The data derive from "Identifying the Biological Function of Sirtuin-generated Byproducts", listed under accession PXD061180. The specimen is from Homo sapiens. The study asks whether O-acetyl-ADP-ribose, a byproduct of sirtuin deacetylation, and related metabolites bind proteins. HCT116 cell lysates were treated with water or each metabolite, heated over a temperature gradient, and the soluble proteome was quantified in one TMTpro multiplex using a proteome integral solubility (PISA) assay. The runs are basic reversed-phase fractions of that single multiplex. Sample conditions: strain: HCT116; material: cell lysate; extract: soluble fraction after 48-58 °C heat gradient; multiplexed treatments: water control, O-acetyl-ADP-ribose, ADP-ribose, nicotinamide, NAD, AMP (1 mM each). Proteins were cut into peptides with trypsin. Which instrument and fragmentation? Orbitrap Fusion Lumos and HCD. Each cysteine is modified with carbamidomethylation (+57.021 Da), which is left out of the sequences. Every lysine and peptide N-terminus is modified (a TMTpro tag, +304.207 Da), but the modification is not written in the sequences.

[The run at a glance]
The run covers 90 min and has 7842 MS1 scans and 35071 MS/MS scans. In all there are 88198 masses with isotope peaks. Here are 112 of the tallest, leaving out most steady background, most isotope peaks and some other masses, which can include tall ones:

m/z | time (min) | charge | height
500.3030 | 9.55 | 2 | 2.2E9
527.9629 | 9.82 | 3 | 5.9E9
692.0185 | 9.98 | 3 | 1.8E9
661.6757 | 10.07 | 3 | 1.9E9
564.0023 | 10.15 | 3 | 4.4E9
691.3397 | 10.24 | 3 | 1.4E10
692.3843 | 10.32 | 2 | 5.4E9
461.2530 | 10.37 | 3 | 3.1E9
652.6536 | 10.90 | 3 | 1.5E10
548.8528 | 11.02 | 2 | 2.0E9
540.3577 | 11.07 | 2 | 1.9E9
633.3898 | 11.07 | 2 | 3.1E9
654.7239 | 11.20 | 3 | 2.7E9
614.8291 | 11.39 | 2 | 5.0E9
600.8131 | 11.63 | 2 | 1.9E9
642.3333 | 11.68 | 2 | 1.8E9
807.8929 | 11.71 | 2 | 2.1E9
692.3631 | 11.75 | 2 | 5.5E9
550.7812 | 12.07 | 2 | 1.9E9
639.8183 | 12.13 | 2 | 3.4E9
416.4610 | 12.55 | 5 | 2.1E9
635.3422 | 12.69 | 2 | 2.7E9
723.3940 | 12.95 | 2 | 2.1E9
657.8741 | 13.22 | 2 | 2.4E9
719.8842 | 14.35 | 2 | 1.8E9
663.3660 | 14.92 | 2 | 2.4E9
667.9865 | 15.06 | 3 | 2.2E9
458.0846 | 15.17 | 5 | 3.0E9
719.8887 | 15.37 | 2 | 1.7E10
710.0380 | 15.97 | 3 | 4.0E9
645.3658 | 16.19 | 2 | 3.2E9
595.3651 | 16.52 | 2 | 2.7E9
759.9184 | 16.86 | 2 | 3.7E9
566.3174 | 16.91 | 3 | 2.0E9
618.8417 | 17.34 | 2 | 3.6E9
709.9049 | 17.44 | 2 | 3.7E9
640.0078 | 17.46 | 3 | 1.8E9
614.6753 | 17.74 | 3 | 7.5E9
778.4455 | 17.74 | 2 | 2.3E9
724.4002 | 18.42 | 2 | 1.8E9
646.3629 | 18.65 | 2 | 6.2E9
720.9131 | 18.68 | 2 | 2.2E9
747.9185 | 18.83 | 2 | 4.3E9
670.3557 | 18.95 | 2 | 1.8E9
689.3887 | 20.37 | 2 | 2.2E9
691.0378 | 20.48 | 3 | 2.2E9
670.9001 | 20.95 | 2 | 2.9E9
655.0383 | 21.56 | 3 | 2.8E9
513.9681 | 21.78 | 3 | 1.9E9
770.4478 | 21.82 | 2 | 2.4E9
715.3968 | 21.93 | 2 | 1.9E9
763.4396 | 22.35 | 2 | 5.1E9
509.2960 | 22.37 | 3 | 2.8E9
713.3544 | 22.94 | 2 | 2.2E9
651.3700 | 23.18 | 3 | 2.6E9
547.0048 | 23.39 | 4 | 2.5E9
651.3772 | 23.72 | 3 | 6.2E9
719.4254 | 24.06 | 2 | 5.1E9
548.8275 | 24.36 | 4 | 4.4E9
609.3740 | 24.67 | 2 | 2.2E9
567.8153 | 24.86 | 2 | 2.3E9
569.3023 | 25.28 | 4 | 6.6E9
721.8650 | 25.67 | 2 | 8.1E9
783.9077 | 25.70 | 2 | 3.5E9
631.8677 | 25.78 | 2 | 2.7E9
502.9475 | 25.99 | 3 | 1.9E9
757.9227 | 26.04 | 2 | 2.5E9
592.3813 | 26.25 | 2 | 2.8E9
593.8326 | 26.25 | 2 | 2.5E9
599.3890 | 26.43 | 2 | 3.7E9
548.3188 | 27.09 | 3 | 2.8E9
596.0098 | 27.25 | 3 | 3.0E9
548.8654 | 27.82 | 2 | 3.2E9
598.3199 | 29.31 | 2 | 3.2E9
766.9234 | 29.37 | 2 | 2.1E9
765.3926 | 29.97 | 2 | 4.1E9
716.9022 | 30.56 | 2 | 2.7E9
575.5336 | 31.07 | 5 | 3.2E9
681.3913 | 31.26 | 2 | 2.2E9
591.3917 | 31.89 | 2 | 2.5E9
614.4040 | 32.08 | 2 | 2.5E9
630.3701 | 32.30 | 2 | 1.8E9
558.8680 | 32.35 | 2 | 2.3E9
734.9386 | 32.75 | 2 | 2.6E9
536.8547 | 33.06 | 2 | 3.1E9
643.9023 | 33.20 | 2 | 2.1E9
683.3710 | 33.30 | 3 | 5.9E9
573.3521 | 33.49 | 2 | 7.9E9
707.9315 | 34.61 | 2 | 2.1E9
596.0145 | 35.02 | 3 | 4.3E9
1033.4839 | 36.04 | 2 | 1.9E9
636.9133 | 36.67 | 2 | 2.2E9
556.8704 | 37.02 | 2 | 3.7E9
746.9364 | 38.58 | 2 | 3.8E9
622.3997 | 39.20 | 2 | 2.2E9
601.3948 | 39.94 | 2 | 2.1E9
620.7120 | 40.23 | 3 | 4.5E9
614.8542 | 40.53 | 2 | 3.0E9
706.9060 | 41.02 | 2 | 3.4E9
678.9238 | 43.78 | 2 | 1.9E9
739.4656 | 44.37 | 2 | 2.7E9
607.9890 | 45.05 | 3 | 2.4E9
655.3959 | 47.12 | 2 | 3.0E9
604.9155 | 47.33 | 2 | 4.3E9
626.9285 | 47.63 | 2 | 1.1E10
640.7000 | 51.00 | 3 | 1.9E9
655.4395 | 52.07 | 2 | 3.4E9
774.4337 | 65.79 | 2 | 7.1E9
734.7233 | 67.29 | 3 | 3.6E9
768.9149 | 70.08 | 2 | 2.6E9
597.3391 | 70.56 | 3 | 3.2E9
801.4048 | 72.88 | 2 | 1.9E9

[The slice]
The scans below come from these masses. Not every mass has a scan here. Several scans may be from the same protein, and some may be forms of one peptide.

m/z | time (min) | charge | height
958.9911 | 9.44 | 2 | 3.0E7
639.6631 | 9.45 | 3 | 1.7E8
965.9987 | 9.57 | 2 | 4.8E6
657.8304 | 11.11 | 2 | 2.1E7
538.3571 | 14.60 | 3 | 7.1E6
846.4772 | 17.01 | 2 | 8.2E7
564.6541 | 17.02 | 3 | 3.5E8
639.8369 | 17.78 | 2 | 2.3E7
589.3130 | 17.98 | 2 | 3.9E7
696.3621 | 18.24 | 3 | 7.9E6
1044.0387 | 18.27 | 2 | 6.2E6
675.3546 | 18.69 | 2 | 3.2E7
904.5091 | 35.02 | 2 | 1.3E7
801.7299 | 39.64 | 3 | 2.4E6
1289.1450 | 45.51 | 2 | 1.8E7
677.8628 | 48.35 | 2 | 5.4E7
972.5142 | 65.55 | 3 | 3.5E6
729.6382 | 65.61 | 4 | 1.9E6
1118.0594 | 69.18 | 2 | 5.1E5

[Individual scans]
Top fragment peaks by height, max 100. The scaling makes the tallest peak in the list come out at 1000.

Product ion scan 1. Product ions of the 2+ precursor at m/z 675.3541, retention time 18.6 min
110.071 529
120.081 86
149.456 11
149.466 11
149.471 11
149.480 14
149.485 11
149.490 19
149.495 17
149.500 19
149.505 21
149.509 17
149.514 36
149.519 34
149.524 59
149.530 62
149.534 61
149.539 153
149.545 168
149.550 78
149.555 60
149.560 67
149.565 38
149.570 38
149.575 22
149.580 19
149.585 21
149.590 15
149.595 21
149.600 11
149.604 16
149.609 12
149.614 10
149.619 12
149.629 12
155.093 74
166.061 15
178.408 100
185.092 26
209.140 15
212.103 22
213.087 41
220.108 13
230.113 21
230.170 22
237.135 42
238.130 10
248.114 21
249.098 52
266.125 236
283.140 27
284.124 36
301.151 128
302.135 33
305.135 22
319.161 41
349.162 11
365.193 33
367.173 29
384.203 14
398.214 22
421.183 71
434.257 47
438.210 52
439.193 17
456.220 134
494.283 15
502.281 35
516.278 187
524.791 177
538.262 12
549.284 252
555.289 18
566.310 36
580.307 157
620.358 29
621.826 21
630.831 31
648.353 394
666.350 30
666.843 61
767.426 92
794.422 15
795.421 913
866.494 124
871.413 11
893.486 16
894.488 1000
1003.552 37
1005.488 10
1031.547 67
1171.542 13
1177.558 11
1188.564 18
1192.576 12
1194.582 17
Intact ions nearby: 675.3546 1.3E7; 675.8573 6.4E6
Ions assigned: y3 = 319.161 | y4 = 456.220 | y5 = 555.289 | b1 = 434.257 | b2 = 549.284 | b3 = 648.353 | b4 = 795.421 | b5 = 894.488 | b6 = 1031.547 | b6^2 = 516.278 | b7^2 = 580.307 | b8^2 = 630.831 | y3-18 = 301.151 | y3-17 = 302.135 | y4-18 = 438.210 | y4-17 = 439.193 | y5-17 = 538.262 | b8-18^2 = 621.826 | a3 = 620.358 | a4 = 767.426 | a5 = 866.494 | a6 = 1003.552 | p-18^2 = 666.350 | p-17^2 = 666.843 | int VH-28 = 209.140 | int QT-18 = 212.103 | int QT = 230.113 | int VH = 237.135 | int HQ-28 = 238.130 | int HQ = 266.125 | int HQT-18 = 349.162 | int VHQ = 365.193 | int HQT = 367.173 | int FVH = 384.203 | imm(H) = 110.071 | imm(F) = 120.081
Proposed peptide: EDVFVHQTA (very strong, 99%)

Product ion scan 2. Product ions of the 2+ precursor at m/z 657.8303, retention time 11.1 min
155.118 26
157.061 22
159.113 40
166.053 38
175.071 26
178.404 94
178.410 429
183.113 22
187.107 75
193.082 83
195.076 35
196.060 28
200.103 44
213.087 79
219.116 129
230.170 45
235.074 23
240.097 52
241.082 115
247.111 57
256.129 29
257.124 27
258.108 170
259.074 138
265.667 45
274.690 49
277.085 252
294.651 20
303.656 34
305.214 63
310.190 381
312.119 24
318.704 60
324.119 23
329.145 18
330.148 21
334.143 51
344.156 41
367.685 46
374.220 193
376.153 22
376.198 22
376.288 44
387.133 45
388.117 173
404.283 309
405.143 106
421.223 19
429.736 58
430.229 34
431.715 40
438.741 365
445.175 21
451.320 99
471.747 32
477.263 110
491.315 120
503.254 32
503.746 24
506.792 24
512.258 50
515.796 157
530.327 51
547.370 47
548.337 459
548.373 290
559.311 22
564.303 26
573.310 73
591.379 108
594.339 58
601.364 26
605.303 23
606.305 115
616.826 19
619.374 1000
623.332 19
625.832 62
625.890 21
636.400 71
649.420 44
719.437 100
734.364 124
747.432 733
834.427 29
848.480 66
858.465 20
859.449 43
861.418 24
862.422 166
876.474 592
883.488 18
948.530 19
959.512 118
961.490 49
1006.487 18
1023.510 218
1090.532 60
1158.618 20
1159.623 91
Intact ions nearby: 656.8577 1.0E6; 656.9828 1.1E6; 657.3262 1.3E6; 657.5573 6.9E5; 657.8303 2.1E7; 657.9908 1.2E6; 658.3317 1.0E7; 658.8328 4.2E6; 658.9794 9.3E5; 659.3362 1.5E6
Ions assigned: y2 = 193.082 | b1 = 404.283 | b2 = 491.315 | b3 = 548.337 | b4 = 619.374 | b5 = 747.432 | b6 = 876.474 | b7 = 1023.510 | y2-18 = 175.071 | b3-18 = 530.327 | b4-18 = 601.364 | b6-18 = 858.465 | b6-17 = 859.449 | b7-64 = 959.512 | b7-17 = 1006.487 | a1 = 376.288 | a4 = 591.379 | a5 = 719.437 | a6 = 848.480 | p-64^2 = 625.832 | int GAQ = 257.124 | int AQE = 329.145 | int M[Oxidation]VS = 334.143 | int SGAQ = 344.156 | int EM[Oxidation]V = 376.153 | int QEM[Oxidation]-18 = 387.133 | int QEM[Oxidation] = 405.143 | cleaved tag = 305.214
Proposed peptide: VSGAQEM[Oxidation]VSS (very strong, 99%)

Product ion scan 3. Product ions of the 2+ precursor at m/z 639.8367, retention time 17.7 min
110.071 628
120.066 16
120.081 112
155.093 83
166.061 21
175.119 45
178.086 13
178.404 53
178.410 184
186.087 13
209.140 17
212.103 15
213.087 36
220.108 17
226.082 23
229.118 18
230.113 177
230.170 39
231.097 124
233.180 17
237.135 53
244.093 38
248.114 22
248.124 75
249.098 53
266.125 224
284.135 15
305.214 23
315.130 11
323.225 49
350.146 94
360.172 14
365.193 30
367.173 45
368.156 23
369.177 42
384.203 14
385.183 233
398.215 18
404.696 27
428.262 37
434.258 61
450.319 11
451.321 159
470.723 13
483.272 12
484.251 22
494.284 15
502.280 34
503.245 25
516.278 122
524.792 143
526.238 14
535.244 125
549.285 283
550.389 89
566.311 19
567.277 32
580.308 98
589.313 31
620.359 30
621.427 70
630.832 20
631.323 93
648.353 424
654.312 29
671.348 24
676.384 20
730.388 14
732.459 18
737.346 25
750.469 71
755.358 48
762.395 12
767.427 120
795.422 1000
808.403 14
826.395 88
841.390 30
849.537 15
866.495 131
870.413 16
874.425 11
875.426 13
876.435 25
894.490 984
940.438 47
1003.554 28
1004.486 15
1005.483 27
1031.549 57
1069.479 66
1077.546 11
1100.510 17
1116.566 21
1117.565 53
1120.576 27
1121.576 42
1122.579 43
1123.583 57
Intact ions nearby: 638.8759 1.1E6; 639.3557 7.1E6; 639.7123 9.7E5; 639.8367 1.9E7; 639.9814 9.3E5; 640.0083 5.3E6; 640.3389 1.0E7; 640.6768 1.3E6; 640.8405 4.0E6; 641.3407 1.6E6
Compared with scan 1, this peptide measures about 71.03 Da lighter. The peaks in common include scan 1's b1, b2, b3, b4, b5, b6, b6^2 and b7^2. Moved by the same mass: that scan's y3 to 248.124 (y2 here), y4 to 385.183 (y3 here), y5 to 484.251 (y4 here).
Ions assigned: y1 = 120.066 | y2 = 248.124 | y3 = 385.183 | y4 = 484.251 | y5 = 631.323 | y6 = 730.388 | b1 = 434.258 | b2 = 549.285 | b3 = 648.353 | b4 = 795.422 | b5 = 894.490 | b6 = 1031.549 | b6^2 = 516.278 | b7^2 = 580.308 | y2-18 = 230.113 | y2-17 = 231.097 | y3-18 = 367.173 | y3-17 = 368.156 | a3 = 620.359 | a4 = 767.427 | a5 = 866.495 | a6 = 1003.554 | p-18^2 = 630.832 | int VH-28 = 209.140 | int VH = 237.135 | int HQ = 266.125 | int VHQ = 365.193 | int FVH = 384.203 | int VFVH = 483.272 | imm(H) = 110.071 | imm(F) = 120.081 | cleaved tag = 305.214
Proposed peptide: EDVFVHQT (very strong, 99%)

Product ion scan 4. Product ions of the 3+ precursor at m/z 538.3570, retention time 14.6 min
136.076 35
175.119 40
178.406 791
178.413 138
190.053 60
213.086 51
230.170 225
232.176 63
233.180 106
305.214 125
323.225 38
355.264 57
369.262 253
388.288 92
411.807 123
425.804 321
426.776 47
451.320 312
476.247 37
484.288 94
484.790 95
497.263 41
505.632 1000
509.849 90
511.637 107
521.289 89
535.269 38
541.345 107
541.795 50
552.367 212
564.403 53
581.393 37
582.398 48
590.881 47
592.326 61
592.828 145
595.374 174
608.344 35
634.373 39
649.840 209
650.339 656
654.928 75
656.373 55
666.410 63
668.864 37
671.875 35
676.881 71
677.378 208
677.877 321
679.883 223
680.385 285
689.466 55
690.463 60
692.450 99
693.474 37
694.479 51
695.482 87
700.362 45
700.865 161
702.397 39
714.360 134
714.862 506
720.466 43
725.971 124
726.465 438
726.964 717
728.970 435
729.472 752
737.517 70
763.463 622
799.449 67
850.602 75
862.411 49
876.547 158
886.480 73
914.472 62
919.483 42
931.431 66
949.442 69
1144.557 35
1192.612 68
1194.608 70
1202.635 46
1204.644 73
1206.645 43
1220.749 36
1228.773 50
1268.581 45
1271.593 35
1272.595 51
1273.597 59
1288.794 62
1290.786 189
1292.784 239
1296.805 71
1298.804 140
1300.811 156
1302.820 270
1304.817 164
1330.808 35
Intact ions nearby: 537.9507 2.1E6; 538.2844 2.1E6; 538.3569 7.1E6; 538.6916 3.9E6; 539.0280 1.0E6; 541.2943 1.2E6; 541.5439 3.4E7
Ions assigned: y1 = 451.320 | y3 = 595.374 | y4 = 666.410 | y5 = 763.463 | y6 = 876.547 | b1 = 737.517 | b1^2 = 369.262 | b2 = 850.602 | b2^2 = 425.804 | b4^2 = 509.849 | cleaved tag = 305.214
Proposed peptide: KLPAGSK (strong, 90%)

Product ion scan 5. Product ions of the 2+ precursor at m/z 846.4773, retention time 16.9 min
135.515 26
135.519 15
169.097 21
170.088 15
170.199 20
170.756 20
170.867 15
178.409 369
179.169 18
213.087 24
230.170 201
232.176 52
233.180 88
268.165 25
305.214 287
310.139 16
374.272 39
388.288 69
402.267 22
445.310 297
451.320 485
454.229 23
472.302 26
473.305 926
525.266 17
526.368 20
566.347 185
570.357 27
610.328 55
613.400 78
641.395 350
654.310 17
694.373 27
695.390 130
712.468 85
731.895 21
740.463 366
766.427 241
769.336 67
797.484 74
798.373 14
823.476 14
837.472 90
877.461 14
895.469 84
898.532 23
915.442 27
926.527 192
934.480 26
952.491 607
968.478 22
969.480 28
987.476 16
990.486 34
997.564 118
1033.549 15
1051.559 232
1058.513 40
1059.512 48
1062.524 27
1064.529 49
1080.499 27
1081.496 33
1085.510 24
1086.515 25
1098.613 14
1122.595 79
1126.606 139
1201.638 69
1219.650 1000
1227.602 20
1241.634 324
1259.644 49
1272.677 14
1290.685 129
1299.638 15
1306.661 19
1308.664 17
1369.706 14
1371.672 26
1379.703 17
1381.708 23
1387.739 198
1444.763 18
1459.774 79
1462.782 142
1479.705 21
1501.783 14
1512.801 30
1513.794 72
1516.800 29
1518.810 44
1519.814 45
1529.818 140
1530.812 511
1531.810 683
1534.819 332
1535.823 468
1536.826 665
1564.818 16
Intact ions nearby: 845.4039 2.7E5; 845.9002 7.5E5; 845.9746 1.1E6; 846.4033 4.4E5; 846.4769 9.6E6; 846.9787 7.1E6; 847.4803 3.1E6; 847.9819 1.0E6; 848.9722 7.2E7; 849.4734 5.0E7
Ions assigned: y1 = 451.320 | y2 = 566.347 | y3 = 695.390 | y4 = 766.427 | y5 = 895.469 | y6 = 952.491 | y7 = 1051.559 | y8 = 1122.595 | y9 = 1219.650 | y9^2 = 610.328 | y10 = 1290.685 | b1 = 402.267 | b2 = 473.305 | b3 = 570.357 | b4 = 641.395 | b5 = 740.463 | b6 = 797.484 | b7 = 926.527 | b8 = 997.564 | b9 = 1126.606 | b10 = 1241.634 | y5-18 = 877.461 | y6-18 = 934.480 | y7-18 = 1033.549 | y9-18 = 1201.638 | y10-18 = 1272.677 | a1 = 374.272 | a2 = 445.310 | a4 = 613.400 | a5 = 712.468 | a7 = 898.532 | a9 = 1098.613 | p-18^2 = 837.472 | int AP = 169.097 | int PAV = 268.165 | int PAVGE = 454.229 | int PAVGEA = 525.266 | cleaved tag = 305.214
Proposed peptide: PAPAVGEAEDK (very strong, 99%)

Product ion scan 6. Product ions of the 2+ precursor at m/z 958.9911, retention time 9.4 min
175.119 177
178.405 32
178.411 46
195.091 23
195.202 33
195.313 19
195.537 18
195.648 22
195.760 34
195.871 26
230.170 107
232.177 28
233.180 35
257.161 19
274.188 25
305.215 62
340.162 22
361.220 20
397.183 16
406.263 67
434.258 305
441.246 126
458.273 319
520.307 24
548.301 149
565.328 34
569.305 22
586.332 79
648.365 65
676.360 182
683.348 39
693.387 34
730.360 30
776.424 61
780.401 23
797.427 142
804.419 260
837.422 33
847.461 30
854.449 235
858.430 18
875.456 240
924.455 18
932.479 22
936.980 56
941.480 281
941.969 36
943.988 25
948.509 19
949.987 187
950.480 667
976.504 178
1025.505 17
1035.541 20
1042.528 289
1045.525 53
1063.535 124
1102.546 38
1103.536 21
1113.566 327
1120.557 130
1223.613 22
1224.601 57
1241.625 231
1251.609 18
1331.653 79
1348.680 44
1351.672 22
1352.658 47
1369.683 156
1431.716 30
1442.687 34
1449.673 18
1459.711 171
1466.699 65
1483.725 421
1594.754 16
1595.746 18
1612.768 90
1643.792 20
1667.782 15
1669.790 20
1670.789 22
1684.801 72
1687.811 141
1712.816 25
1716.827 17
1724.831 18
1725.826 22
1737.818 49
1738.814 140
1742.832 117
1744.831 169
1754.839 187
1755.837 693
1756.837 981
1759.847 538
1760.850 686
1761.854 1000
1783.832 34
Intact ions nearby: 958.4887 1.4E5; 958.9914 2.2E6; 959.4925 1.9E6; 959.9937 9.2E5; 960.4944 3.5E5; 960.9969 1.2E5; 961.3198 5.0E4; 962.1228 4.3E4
Ions assigned: y1 = 175.119 | y2 = 274.188 | y3 = 361.220 | y4 = 458.273 | y5 = 586.332 | y7 = 797.427 | y8 = 854.449 | y9 = 941.480 | y10 = 1042.528 | y11 = 1113.566 | y12 = 1241.625 | y13 = 1369.683 | y14 = 1483.725 | b1 = 434.258 | b2 = 548.301 | b3 = 676.360 | b4 = 804.419 | b5 = 875.456 | b6 = 976.504 | b7 = 1063.535 | b8 = 1120.557 | b10 = 1331.653 | b11 = 1459.711 | b13 = 1643.792 | y2-17 = 257.161 | y4-17 = 441.246 | y5-17 = 569.305 | y6-17 = 683.348 | y7-17 = 780.401 | y8-17 = 837.422 | y9-17 = 924.455 | y10-17 = 1025.505 | y12-18 = 1223.613 | y12-17 = 1224.601 | y13-18 = 1351.672 | y13-17 = 1352.658 | y14-17 = 1466.699 | b5-17 = 858.430 | b7-18 = 1045.525 | b8-18 = 1102.546 | b8-17 = 1103.536 | b11-17 = 1442.687 | b14-17 = 1725.826 | a1 = 406.263 | a2 = 520.307 | a3 = 648.365 | a4 = 776.424 | a5 = 847.461 | a6 = 948.509 | a7 = 1035.541 | a11 = 1431.716 | p-18^2 = 949.987 | p-17^2 = 950.480 | int PNQ = 340.162 | int GPNQ = 397.183 | cleaved tag = 305.215
Proposed peptide: ENQQATSGPNQPSVR (very strong, 99%)

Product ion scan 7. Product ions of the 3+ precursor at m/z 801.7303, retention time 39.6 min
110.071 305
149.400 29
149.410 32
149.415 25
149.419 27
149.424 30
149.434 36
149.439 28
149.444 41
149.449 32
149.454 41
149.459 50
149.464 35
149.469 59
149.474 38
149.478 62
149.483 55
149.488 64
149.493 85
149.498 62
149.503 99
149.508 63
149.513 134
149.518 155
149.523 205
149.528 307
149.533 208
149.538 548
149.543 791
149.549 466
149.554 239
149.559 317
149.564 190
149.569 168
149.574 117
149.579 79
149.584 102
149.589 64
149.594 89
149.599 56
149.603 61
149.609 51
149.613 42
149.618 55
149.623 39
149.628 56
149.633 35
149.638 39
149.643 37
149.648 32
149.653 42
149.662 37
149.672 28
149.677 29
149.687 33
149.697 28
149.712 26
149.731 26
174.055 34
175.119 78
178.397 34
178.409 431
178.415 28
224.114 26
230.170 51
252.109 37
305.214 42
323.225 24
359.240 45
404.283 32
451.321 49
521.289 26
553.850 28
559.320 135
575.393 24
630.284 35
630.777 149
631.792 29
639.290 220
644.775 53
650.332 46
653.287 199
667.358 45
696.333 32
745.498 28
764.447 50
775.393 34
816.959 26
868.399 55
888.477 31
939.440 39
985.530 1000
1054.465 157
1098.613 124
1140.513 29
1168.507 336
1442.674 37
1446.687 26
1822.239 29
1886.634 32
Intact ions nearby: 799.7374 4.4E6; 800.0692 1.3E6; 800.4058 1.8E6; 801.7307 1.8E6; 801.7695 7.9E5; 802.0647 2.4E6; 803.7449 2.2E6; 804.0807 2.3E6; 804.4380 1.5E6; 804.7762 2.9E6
Ions assigned: y1 = 175.119 | y3 = 359.240 | y5 = 559.320 | y7 = 775.393 | y8 = 888.477 | y9 = 985.530 | y10 = 1098.613 | b2 = 521.289 | b3 = 650.332 | b4 = 868.399 | b5 = 939.440 | b6 = 1054.465 | b7 = 1168.507 | b8^2 = 653.287 | b8-17^2 = 644.775 | a7 = 1140.513 | imm(H) = 110.071 | cleaved tag = 305.214
Proposed peptide: SEEW[Dioxidation]ADNHLPLTDAELAR (strong, 90%)

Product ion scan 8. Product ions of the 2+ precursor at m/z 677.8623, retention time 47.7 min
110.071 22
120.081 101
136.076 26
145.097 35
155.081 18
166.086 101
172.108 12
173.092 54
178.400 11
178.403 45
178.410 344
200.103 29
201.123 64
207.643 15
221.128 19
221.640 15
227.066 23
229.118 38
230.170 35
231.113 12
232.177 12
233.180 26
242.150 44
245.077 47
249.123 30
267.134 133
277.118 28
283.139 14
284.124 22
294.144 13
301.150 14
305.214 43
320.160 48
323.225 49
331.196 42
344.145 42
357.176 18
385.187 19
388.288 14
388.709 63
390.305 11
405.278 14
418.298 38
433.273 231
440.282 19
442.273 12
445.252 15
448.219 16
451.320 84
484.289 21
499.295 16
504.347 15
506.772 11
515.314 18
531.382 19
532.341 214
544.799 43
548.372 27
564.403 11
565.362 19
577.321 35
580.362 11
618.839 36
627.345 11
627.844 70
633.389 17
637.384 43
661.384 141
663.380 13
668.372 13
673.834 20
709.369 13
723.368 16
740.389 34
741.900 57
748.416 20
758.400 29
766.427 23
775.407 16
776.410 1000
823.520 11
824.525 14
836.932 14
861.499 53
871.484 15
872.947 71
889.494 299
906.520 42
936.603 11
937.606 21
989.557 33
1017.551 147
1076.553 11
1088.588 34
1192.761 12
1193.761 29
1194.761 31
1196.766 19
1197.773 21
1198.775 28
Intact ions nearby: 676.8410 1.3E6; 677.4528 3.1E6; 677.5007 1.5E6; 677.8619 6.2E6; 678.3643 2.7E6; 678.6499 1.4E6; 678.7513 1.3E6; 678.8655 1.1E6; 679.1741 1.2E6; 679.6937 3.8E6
Ions assigned: y1 = 166.086 | y2 = 267.134 | b1 = 433.273 | b2 = 532.341 | b3 = 661.384 | b4 = 776.410 | b5 = 889.494 | b6 = 1017.551 | b7 = 1088.588 | y2-18 = 249.123 | y3-18 = 320.160 | y4-18 = 448.219 | b2-17 = 515.314 | b4-18 = 758.400 | b5-18 = 871.484 | a1 = 405.278 | a2 = 504.347 | a3 = 633.389 | a4 = 748.416 | a5 = 861.499 | a6 = 989.557 | int AT-28 = 145.097 | int AT-18 = 155.081 | int QA-28 = 172.108 | int AT = 173.092 | int QA = 200.103 | int VE-28 = 201.123 | int ED-18 = 227.066 | int VE = 229.118 | int LQ = 242.150 | int ED = 245.077 | int QAT-18 = 283.139 | int QAT = 301.150 | int VED = 344.145 | int DLQ = 357.176 | imm(F) = 120.081 | cleaved tag = 305.214
Proposed peptide: QVEDLQATF (very strong, 99%)

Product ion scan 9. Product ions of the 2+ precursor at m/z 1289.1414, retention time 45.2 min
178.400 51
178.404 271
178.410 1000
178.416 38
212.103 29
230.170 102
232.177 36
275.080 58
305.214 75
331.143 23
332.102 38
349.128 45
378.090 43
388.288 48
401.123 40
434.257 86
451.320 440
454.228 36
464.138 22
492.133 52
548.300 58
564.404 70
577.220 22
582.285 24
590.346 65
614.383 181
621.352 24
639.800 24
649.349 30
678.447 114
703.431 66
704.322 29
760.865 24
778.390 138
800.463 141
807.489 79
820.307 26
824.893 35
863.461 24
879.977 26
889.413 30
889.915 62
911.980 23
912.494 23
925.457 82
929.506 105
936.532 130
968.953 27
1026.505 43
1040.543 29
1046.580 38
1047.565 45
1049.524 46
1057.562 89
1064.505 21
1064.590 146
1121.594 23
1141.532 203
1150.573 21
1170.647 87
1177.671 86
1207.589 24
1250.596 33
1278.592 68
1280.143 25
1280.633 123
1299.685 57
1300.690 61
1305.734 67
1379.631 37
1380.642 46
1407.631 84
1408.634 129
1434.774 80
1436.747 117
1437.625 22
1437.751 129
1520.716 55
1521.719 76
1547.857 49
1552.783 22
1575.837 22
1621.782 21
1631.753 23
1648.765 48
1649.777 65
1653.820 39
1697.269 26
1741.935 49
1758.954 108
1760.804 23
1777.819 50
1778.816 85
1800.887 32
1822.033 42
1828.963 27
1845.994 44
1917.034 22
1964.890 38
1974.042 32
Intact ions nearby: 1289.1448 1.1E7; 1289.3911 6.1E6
Ions assigned: y1 = 451.320 | y2 = 614.383 | y3 = 800.463 | y4 = 929.506 | y5 = 1057.562 | y6 = 1170.647 | y7 = 1299.685 | y8 = 1436.747 | b1 = 434.257 | b2 = 548.300 | b3 = 649.349 | b4 = 778.390 | b5 = 925.457 | b6 = 1026.505 | b7 = 1141.532 | b8 = 1278.592 | b8^2 = 639.800 | b9 = 1407.631 | b9^2 = 704.322 | b10 = 1520.716 | b10^2 = 760.865 | b11 = 1648.765 | b11^2 = 824.893 | b12 = 1777.819 | b12^2 = 889.413 | y5-17 = 1040.543 | b11-17 = 1631.753 | b12-17 = 1760.804 | a3 = 621.352 | a8 = 1250.596 | a9 = 1379.631 | p-18^2 = 1280.143 | p-17^2 = 1280.633 | cleaved tag = 305.214 | b12^2 M+1 = 889.915 | y7 M+1 = 1300.690 | a9 M+1 = 1380.642 | b9 M+1 = 1408.634 | y8 M+1 = 1437.751 | b10 M+1 = 1521.719 | b11 M+1 = 1649.777 | b12 M+1 = 1778.816
Proposed peptide: ENTEFTDHELQEWYK (very strong, 99%)

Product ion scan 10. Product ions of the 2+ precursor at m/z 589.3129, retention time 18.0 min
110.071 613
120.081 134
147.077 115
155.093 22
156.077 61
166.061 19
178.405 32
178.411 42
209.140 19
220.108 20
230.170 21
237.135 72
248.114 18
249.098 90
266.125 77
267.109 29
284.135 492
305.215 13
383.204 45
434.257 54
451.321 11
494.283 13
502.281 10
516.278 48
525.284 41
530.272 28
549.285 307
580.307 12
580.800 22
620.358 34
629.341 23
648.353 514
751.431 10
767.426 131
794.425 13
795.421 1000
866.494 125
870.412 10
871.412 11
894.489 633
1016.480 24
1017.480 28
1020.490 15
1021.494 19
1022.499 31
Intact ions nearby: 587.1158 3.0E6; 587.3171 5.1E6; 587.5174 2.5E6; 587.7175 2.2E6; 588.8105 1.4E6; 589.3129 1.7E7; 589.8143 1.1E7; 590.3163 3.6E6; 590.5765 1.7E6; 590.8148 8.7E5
Against scan 3, the neutral mass is about 101.05 Da lighter. Shared peaks include that scan's b1, b2, b3, b4, b5 and b6^2. Moved by the same mass: scan 3's y2 to 147.077 (y1 here), y3 to 284.135 (y2 here), y4 to 383.204 (y3 here), y5 to 530.272 (y4 here), y6 to 629.341 (y5 here).
Ions assigned: y1 = 147.077 | y2 = 284.135 | y3 = 383.204 | y4 = 530.272 | y5 = 629.341 | b1 = 434.257 | b2 = 549.285 | b3 = 648.353 | b4 = 795.421 | b5 = 894.489 | b6^2 = 516.278 | y2-18 = 266.125 | y2-17 = 267.109 | a3 = 620.358 | a4 = 767.426 | a5 = 866.494 | p-18^2 = 580.307 | p-17^2 = 580.800 | int VH-28 = 209.140 | int VH = 237.135 | imm(H) = 110.071 | imm(F) = 120.081 | cleaved tag = 305.215
Proposed peptide: EDVFVHQ (very strong, 99%)

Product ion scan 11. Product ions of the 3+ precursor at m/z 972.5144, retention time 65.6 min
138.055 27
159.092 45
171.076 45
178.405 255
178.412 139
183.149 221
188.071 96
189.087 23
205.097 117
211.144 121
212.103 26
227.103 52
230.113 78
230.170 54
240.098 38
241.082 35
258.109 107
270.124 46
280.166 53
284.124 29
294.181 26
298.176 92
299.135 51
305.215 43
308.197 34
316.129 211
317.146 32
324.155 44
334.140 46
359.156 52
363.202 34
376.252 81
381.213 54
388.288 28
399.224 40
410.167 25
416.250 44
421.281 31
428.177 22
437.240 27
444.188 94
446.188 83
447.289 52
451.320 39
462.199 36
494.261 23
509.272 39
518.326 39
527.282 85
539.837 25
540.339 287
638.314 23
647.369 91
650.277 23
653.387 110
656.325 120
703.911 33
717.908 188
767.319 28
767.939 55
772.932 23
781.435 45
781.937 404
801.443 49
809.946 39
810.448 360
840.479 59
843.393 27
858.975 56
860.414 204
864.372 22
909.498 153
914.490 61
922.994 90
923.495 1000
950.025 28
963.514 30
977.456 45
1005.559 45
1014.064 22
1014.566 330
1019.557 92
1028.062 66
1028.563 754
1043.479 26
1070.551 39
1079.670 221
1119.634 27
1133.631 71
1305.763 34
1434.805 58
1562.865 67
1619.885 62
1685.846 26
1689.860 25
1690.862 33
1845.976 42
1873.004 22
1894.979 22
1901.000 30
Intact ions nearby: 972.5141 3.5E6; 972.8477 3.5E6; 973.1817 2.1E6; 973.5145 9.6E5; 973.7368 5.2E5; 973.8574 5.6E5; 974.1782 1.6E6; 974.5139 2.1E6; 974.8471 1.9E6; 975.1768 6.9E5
Ions assigned: y1 = 205.097 | y2 = 334.140 | y3 = 462.199 | y5 = 650.277 | y7 = 860.414 | y9 = 1070.551 | b1 = 376.252 | b2 = 447.289 | b3 = 518.326 | b4 = 647.369 | b5 = 1079.670 | b5^2 = 540.339 | b7 = 1305.763 | b7^2 = 653.387 | b8 = 1434.805 | b8^2 = 717.908 | b9 = 1562.865 | b9^2 = 781.937 | b10 = 1619.885 | b10^2 = 810.448 | b11^2 = 858.975 | b12 = 1845.976 | b12^2 = 923.495 | b14^2 = 1028.563 | b16^2 = 1133.631 | y2-18 = 316.129 | y3-18 = 444.188 | y7-17 = 843.393 | b9-18^2 = 772.932 | b10-18^2 = 801.443 | b12-18^2 = 914.490 | b13-17^2 = 963.514 | b14-18^2 = 1019.557 | int ST-18 = 171.076 | int PL-28 = 183.149 | int ST = 189.087 | int PL = 211.144 | int TQ-18 = 212.103 | int PE = 227.103 | int TQ = 230.113 | int EQ-18 = 240.098 | int EQ = 258.109 | int PIS-18 = 280.166 | int GPE = 284.124 | int PIS = 298.176 | int STQ-18 = 299.135 | int PLP = 308.197 | int STQ = 317.146 | int PEP = 324.155 | int TQE = 359.156 | int PIST = 399.224 | int PLPI = 421.281 | int PEPL = 437.240 | int STQE = 446.188 | int PISTQ = 527.282 | int PISTQE = 656.325 | imm(W) = 159.092 | cleaved tag = 305.215
Proposed peptide: AAAEKPEEQGPEPLPISTQEW (very strong, 99%)

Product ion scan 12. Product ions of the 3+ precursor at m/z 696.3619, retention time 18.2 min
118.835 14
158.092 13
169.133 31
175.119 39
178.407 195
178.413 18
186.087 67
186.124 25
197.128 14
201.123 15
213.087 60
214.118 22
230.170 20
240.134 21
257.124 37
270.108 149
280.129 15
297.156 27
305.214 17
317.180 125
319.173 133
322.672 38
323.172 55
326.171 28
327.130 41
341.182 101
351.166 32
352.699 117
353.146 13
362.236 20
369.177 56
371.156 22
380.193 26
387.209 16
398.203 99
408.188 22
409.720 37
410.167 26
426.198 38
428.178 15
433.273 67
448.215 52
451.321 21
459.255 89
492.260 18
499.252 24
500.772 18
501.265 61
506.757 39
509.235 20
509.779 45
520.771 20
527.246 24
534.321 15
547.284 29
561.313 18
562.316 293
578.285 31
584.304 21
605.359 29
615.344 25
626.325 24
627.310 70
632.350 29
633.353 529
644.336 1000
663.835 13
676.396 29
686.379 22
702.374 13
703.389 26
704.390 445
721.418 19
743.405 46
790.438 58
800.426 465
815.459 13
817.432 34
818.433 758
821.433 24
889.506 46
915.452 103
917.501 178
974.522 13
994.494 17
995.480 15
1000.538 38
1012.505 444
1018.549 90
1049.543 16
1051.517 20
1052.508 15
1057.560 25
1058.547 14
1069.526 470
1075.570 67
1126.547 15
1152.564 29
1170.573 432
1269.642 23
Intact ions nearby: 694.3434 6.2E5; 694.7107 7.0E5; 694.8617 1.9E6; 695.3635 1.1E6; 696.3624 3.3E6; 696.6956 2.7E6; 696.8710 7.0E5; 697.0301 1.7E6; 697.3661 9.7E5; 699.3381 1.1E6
Ions assigned: y1 = 175.119 | y3 = 319.173 | y4 = 448.215 | y5 = 547.284 | y6 = 644.336 | y6^2 = 322.672 | y7 = 743.405 | y8 = 800.426 | y9 = 915.452 | y10 = 1012.505 | y10^2 = 506.757 | y11 = 1069.526 | y12 = 1170.573 | y13 = 1269.642 | b1 = 362.236 | b2 = 433.273 | b3 = 562.316 | b4 = 633.353 | b5 = 704.390 | b6 = 818.433 | b7 = 917.501 | b8 = 1018.549 | b9 = 1075.570 | y1-17 = 158.092 | y6-18 = 626.325 | y6-17 = 627.310 | y10-18 = 994.494 | y10-17 = 995.480 | y11-18 = 1051.517 | y11-17 = 1052.508 | y12-18 = 1152.564 | b4-18 = 615.344 | b5-18 = 686.379 | b8-18 = 1000.538 | b9-18 = 1057.560 | b9-17 = 1058.547 | a3 = 534.321 | a4 = 605.359 | a5 = 676.396 | a6 = 790.438 | a7 = 889.506 | int VP-28 = 169.133 | int AN = 186.087 | int NV-28 = 186.124 | int VP = 197.128 | int VT = 201.123 | int PD = 213.087 | int NV = 214.118 | int AAN = 257.124 | int GPD = 270.108 | int PVE = 326.171 | int GPDG = 327.130 | int PDGV = 369.177 | int TGPD = 371.156 | cleaved tag = 305.214
Proposed peptide: GAEAANVTGPDGVPVEGSR (very strong, 99%)

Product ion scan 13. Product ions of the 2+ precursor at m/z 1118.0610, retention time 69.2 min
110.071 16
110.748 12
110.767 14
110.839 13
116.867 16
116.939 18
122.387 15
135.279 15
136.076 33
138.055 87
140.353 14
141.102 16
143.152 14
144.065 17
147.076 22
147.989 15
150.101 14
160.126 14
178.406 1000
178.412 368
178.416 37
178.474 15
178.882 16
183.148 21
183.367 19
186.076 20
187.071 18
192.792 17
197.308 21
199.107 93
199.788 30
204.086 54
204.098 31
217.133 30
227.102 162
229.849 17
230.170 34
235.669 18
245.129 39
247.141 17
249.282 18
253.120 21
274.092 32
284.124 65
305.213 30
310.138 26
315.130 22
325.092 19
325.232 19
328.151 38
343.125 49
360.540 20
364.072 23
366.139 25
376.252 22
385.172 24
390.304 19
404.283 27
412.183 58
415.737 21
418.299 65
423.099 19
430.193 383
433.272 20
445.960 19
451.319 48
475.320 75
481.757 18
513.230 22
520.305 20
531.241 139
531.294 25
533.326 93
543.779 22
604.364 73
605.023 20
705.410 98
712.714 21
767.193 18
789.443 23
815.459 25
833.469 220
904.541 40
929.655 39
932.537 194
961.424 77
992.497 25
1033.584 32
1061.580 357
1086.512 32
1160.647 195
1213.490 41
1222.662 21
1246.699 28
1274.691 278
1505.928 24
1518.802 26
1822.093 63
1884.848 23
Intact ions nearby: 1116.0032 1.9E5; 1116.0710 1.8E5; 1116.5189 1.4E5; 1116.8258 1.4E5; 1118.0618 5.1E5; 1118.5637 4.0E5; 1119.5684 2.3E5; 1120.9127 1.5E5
Ions assigned: y1 = 147.076 | y2 = 204.098 | y4 = 430.193 | y5 = 531.241 | y9 = 961.424 | b1 = 418.299 | b2 = 533.326 | b3 = 604.364 | b4 = 705.410 | b5 = 833.469 | b6 = 932.537 | b7 = 1061.580 | b8 = 1160.647 | b9 = 1274.691 | b11 = 1518.802 | y2-17 = 187.071 | y3-18 = 315.130 | y4-18 = 412.183 | y5-18 = 513.230 | b5-18 = 815.459 | a1 = 390.304 | a6 = 904.541 | a7 = 1033.584 | a9 = 1246.699 | int TP = 199.107 | int PF-28 = 217.133 | int PE = 227.102 | int PF = 245.129 | int PEG = 284.124 | int ETP-18 = 310.138 | int ETP = 328.151 | int GETP = 385.172 | cleaved tag = 305.213
Proposed peptide: IDATQVEVNPFGETPEGQ (very strong, 99%)

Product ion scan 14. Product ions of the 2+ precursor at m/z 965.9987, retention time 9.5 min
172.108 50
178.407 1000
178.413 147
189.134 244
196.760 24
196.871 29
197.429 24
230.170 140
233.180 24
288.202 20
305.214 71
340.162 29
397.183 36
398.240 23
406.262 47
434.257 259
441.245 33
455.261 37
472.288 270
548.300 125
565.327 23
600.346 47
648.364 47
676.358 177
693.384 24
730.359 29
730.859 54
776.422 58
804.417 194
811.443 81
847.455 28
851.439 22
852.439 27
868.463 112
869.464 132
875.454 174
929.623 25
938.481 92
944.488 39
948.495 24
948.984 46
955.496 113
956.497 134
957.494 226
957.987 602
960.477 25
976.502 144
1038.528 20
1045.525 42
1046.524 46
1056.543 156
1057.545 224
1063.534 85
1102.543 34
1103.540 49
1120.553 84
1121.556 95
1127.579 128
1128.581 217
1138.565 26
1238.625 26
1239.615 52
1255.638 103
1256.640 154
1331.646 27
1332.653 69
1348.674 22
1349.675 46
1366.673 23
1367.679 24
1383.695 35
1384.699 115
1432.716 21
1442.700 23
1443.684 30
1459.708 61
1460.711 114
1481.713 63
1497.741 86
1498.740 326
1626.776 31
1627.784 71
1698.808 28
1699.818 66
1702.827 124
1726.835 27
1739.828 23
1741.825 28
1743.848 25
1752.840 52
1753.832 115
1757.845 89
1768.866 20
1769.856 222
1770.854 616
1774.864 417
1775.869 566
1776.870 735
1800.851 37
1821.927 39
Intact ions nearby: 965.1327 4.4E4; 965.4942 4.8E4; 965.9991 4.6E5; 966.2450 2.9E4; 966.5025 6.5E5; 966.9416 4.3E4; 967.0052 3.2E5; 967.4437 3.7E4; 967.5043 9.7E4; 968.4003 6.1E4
Against scan 6, the neutral mass is about 14.02 Da heavier. Shared peaks include scan 6's b3, b4, b5, b6, b7, b8, b10 and b11. Moved by the same mass: that scan's y1 to 189.134, y2 to 288.202, y4 to 472.288, y5 to 600.346, y7 to 811.443.
Ions assigned: y1 = 189.134 | y2 = 288.202 | y4 = 472.288 | y5 = 600.346 | y7 = 811.443 | y8 = 868.463 | y9 = 955.496 | y10 = 1056.543 | y11 = 1127.579 | y12 = 1255.638 | y13 = 1383.695 | y14 = 1497.741 | b1 = 434.257 | b2 = 548.300 | b3 = 676.358 | b4 = 804.417 | b5 = 875.454 | b6 = 976.502 | b7 = 1063.534 | b8 = 1120.553 | b10 = 1331.646 | b11 = 1459.708 | y1-17 = 172.108 | y4-17 = 455.261 | y8-17 = 851.439 | y10-18 = 1038.528 | y13-17 = 1366.673 | b7-18 = 1045.525 | b8-18 = 1102.543 | b13-17 = 1626.776 | a1 = 406.262 | a3 = 648.364 | a4 = 776.422 | a5 = 847.455 | p-17^2 = 957.494 | int PNQ = 340.162 | int GPNQ = 397.183 | cleaved tag = 305.214 | y9 M+1 = 956.497 | b7-18 M+1 = 1046.524 | b8 M+1 = 1121.556 | y12 M+1 = 1256.640 | y13-17 M+1 = 1367.679
Proposed peptide: ENQQATSGPNQPSVR[Methyl] (strong, 90%)

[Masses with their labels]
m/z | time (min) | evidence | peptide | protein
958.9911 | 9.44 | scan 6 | ENQQATSGPNQPSVR | YBX3
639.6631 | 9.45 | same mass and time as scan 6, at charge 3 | ENQQATSGPNQPSVR | YBX3
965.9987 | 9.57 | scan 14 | ENQQATSGPNQPSVR[Methyl] | YBX3
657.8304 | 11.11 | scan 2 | VSGAQEM[Oxidation]VSS | PLIN3
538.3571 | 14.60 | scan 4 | KLPAGSK | SINHCAF
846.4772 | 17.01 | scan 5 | PAPAVGEAEDK | YBX3
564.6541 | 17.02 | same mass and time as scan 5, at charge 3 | PAPAVGEAEDK | YBX3
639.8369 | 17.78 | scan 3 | EDVFVHQT | YBX3 (or a close relative)
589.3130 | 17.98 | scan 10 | EDVFVHQ | YBX3 (or a close relative)
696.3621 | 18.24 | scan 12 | GAEAANVTGPDGVPVEGSR | YBX3
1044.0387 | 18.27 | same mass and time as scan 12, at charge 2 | GAEAANVTGPDGVPVEGSR | YBX3
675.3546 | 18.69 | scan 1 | EDVFVHQTA | YBX3 (or a close relative)
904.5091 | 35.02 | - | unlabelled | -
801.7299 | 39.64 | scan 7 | SEEW[Dioxidation]ADNHLPLTDAELAR | PLIN3
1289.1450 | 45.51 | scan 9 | ENTEFTDHELQEWYK | HPCAL1
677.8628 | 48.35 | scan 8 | QVEDLQATF | PLIN3
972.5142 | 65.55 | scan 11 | AAAEKPEEQGPEPLPISTQEW | SINHCAF
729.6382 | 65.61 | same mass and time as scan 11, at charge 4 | AAAEKPEEQGPEPLPISTQEW | SINHCAF
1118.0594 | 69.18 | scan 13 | IDATQVEVNPFGETPEGQ | SUCLG2

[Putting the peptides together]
- Scans 1, 3, 5, 6, 10, 12 and 14: 6 peptides of Y-box-binding protein 3 (YBX3, P16989). These scans cover residues 114-122, 151-169 and 301-326 of its 372 residues. 3 of the peptides could also come from a close relative.
- Scans 2, 7 and 8: 3 peptides of Perilipin-3 (PLIN3, O60664). These scans cover residues 129-138, 196-213 and 365-373 of its 434 residues.
- Scans 4 and 11: 2 peptides of SIN3-HDAC complex-associated factor (SINHCAF, Q9NP50). These scans cover residues 65-71 and 201-221 of its 221 residues.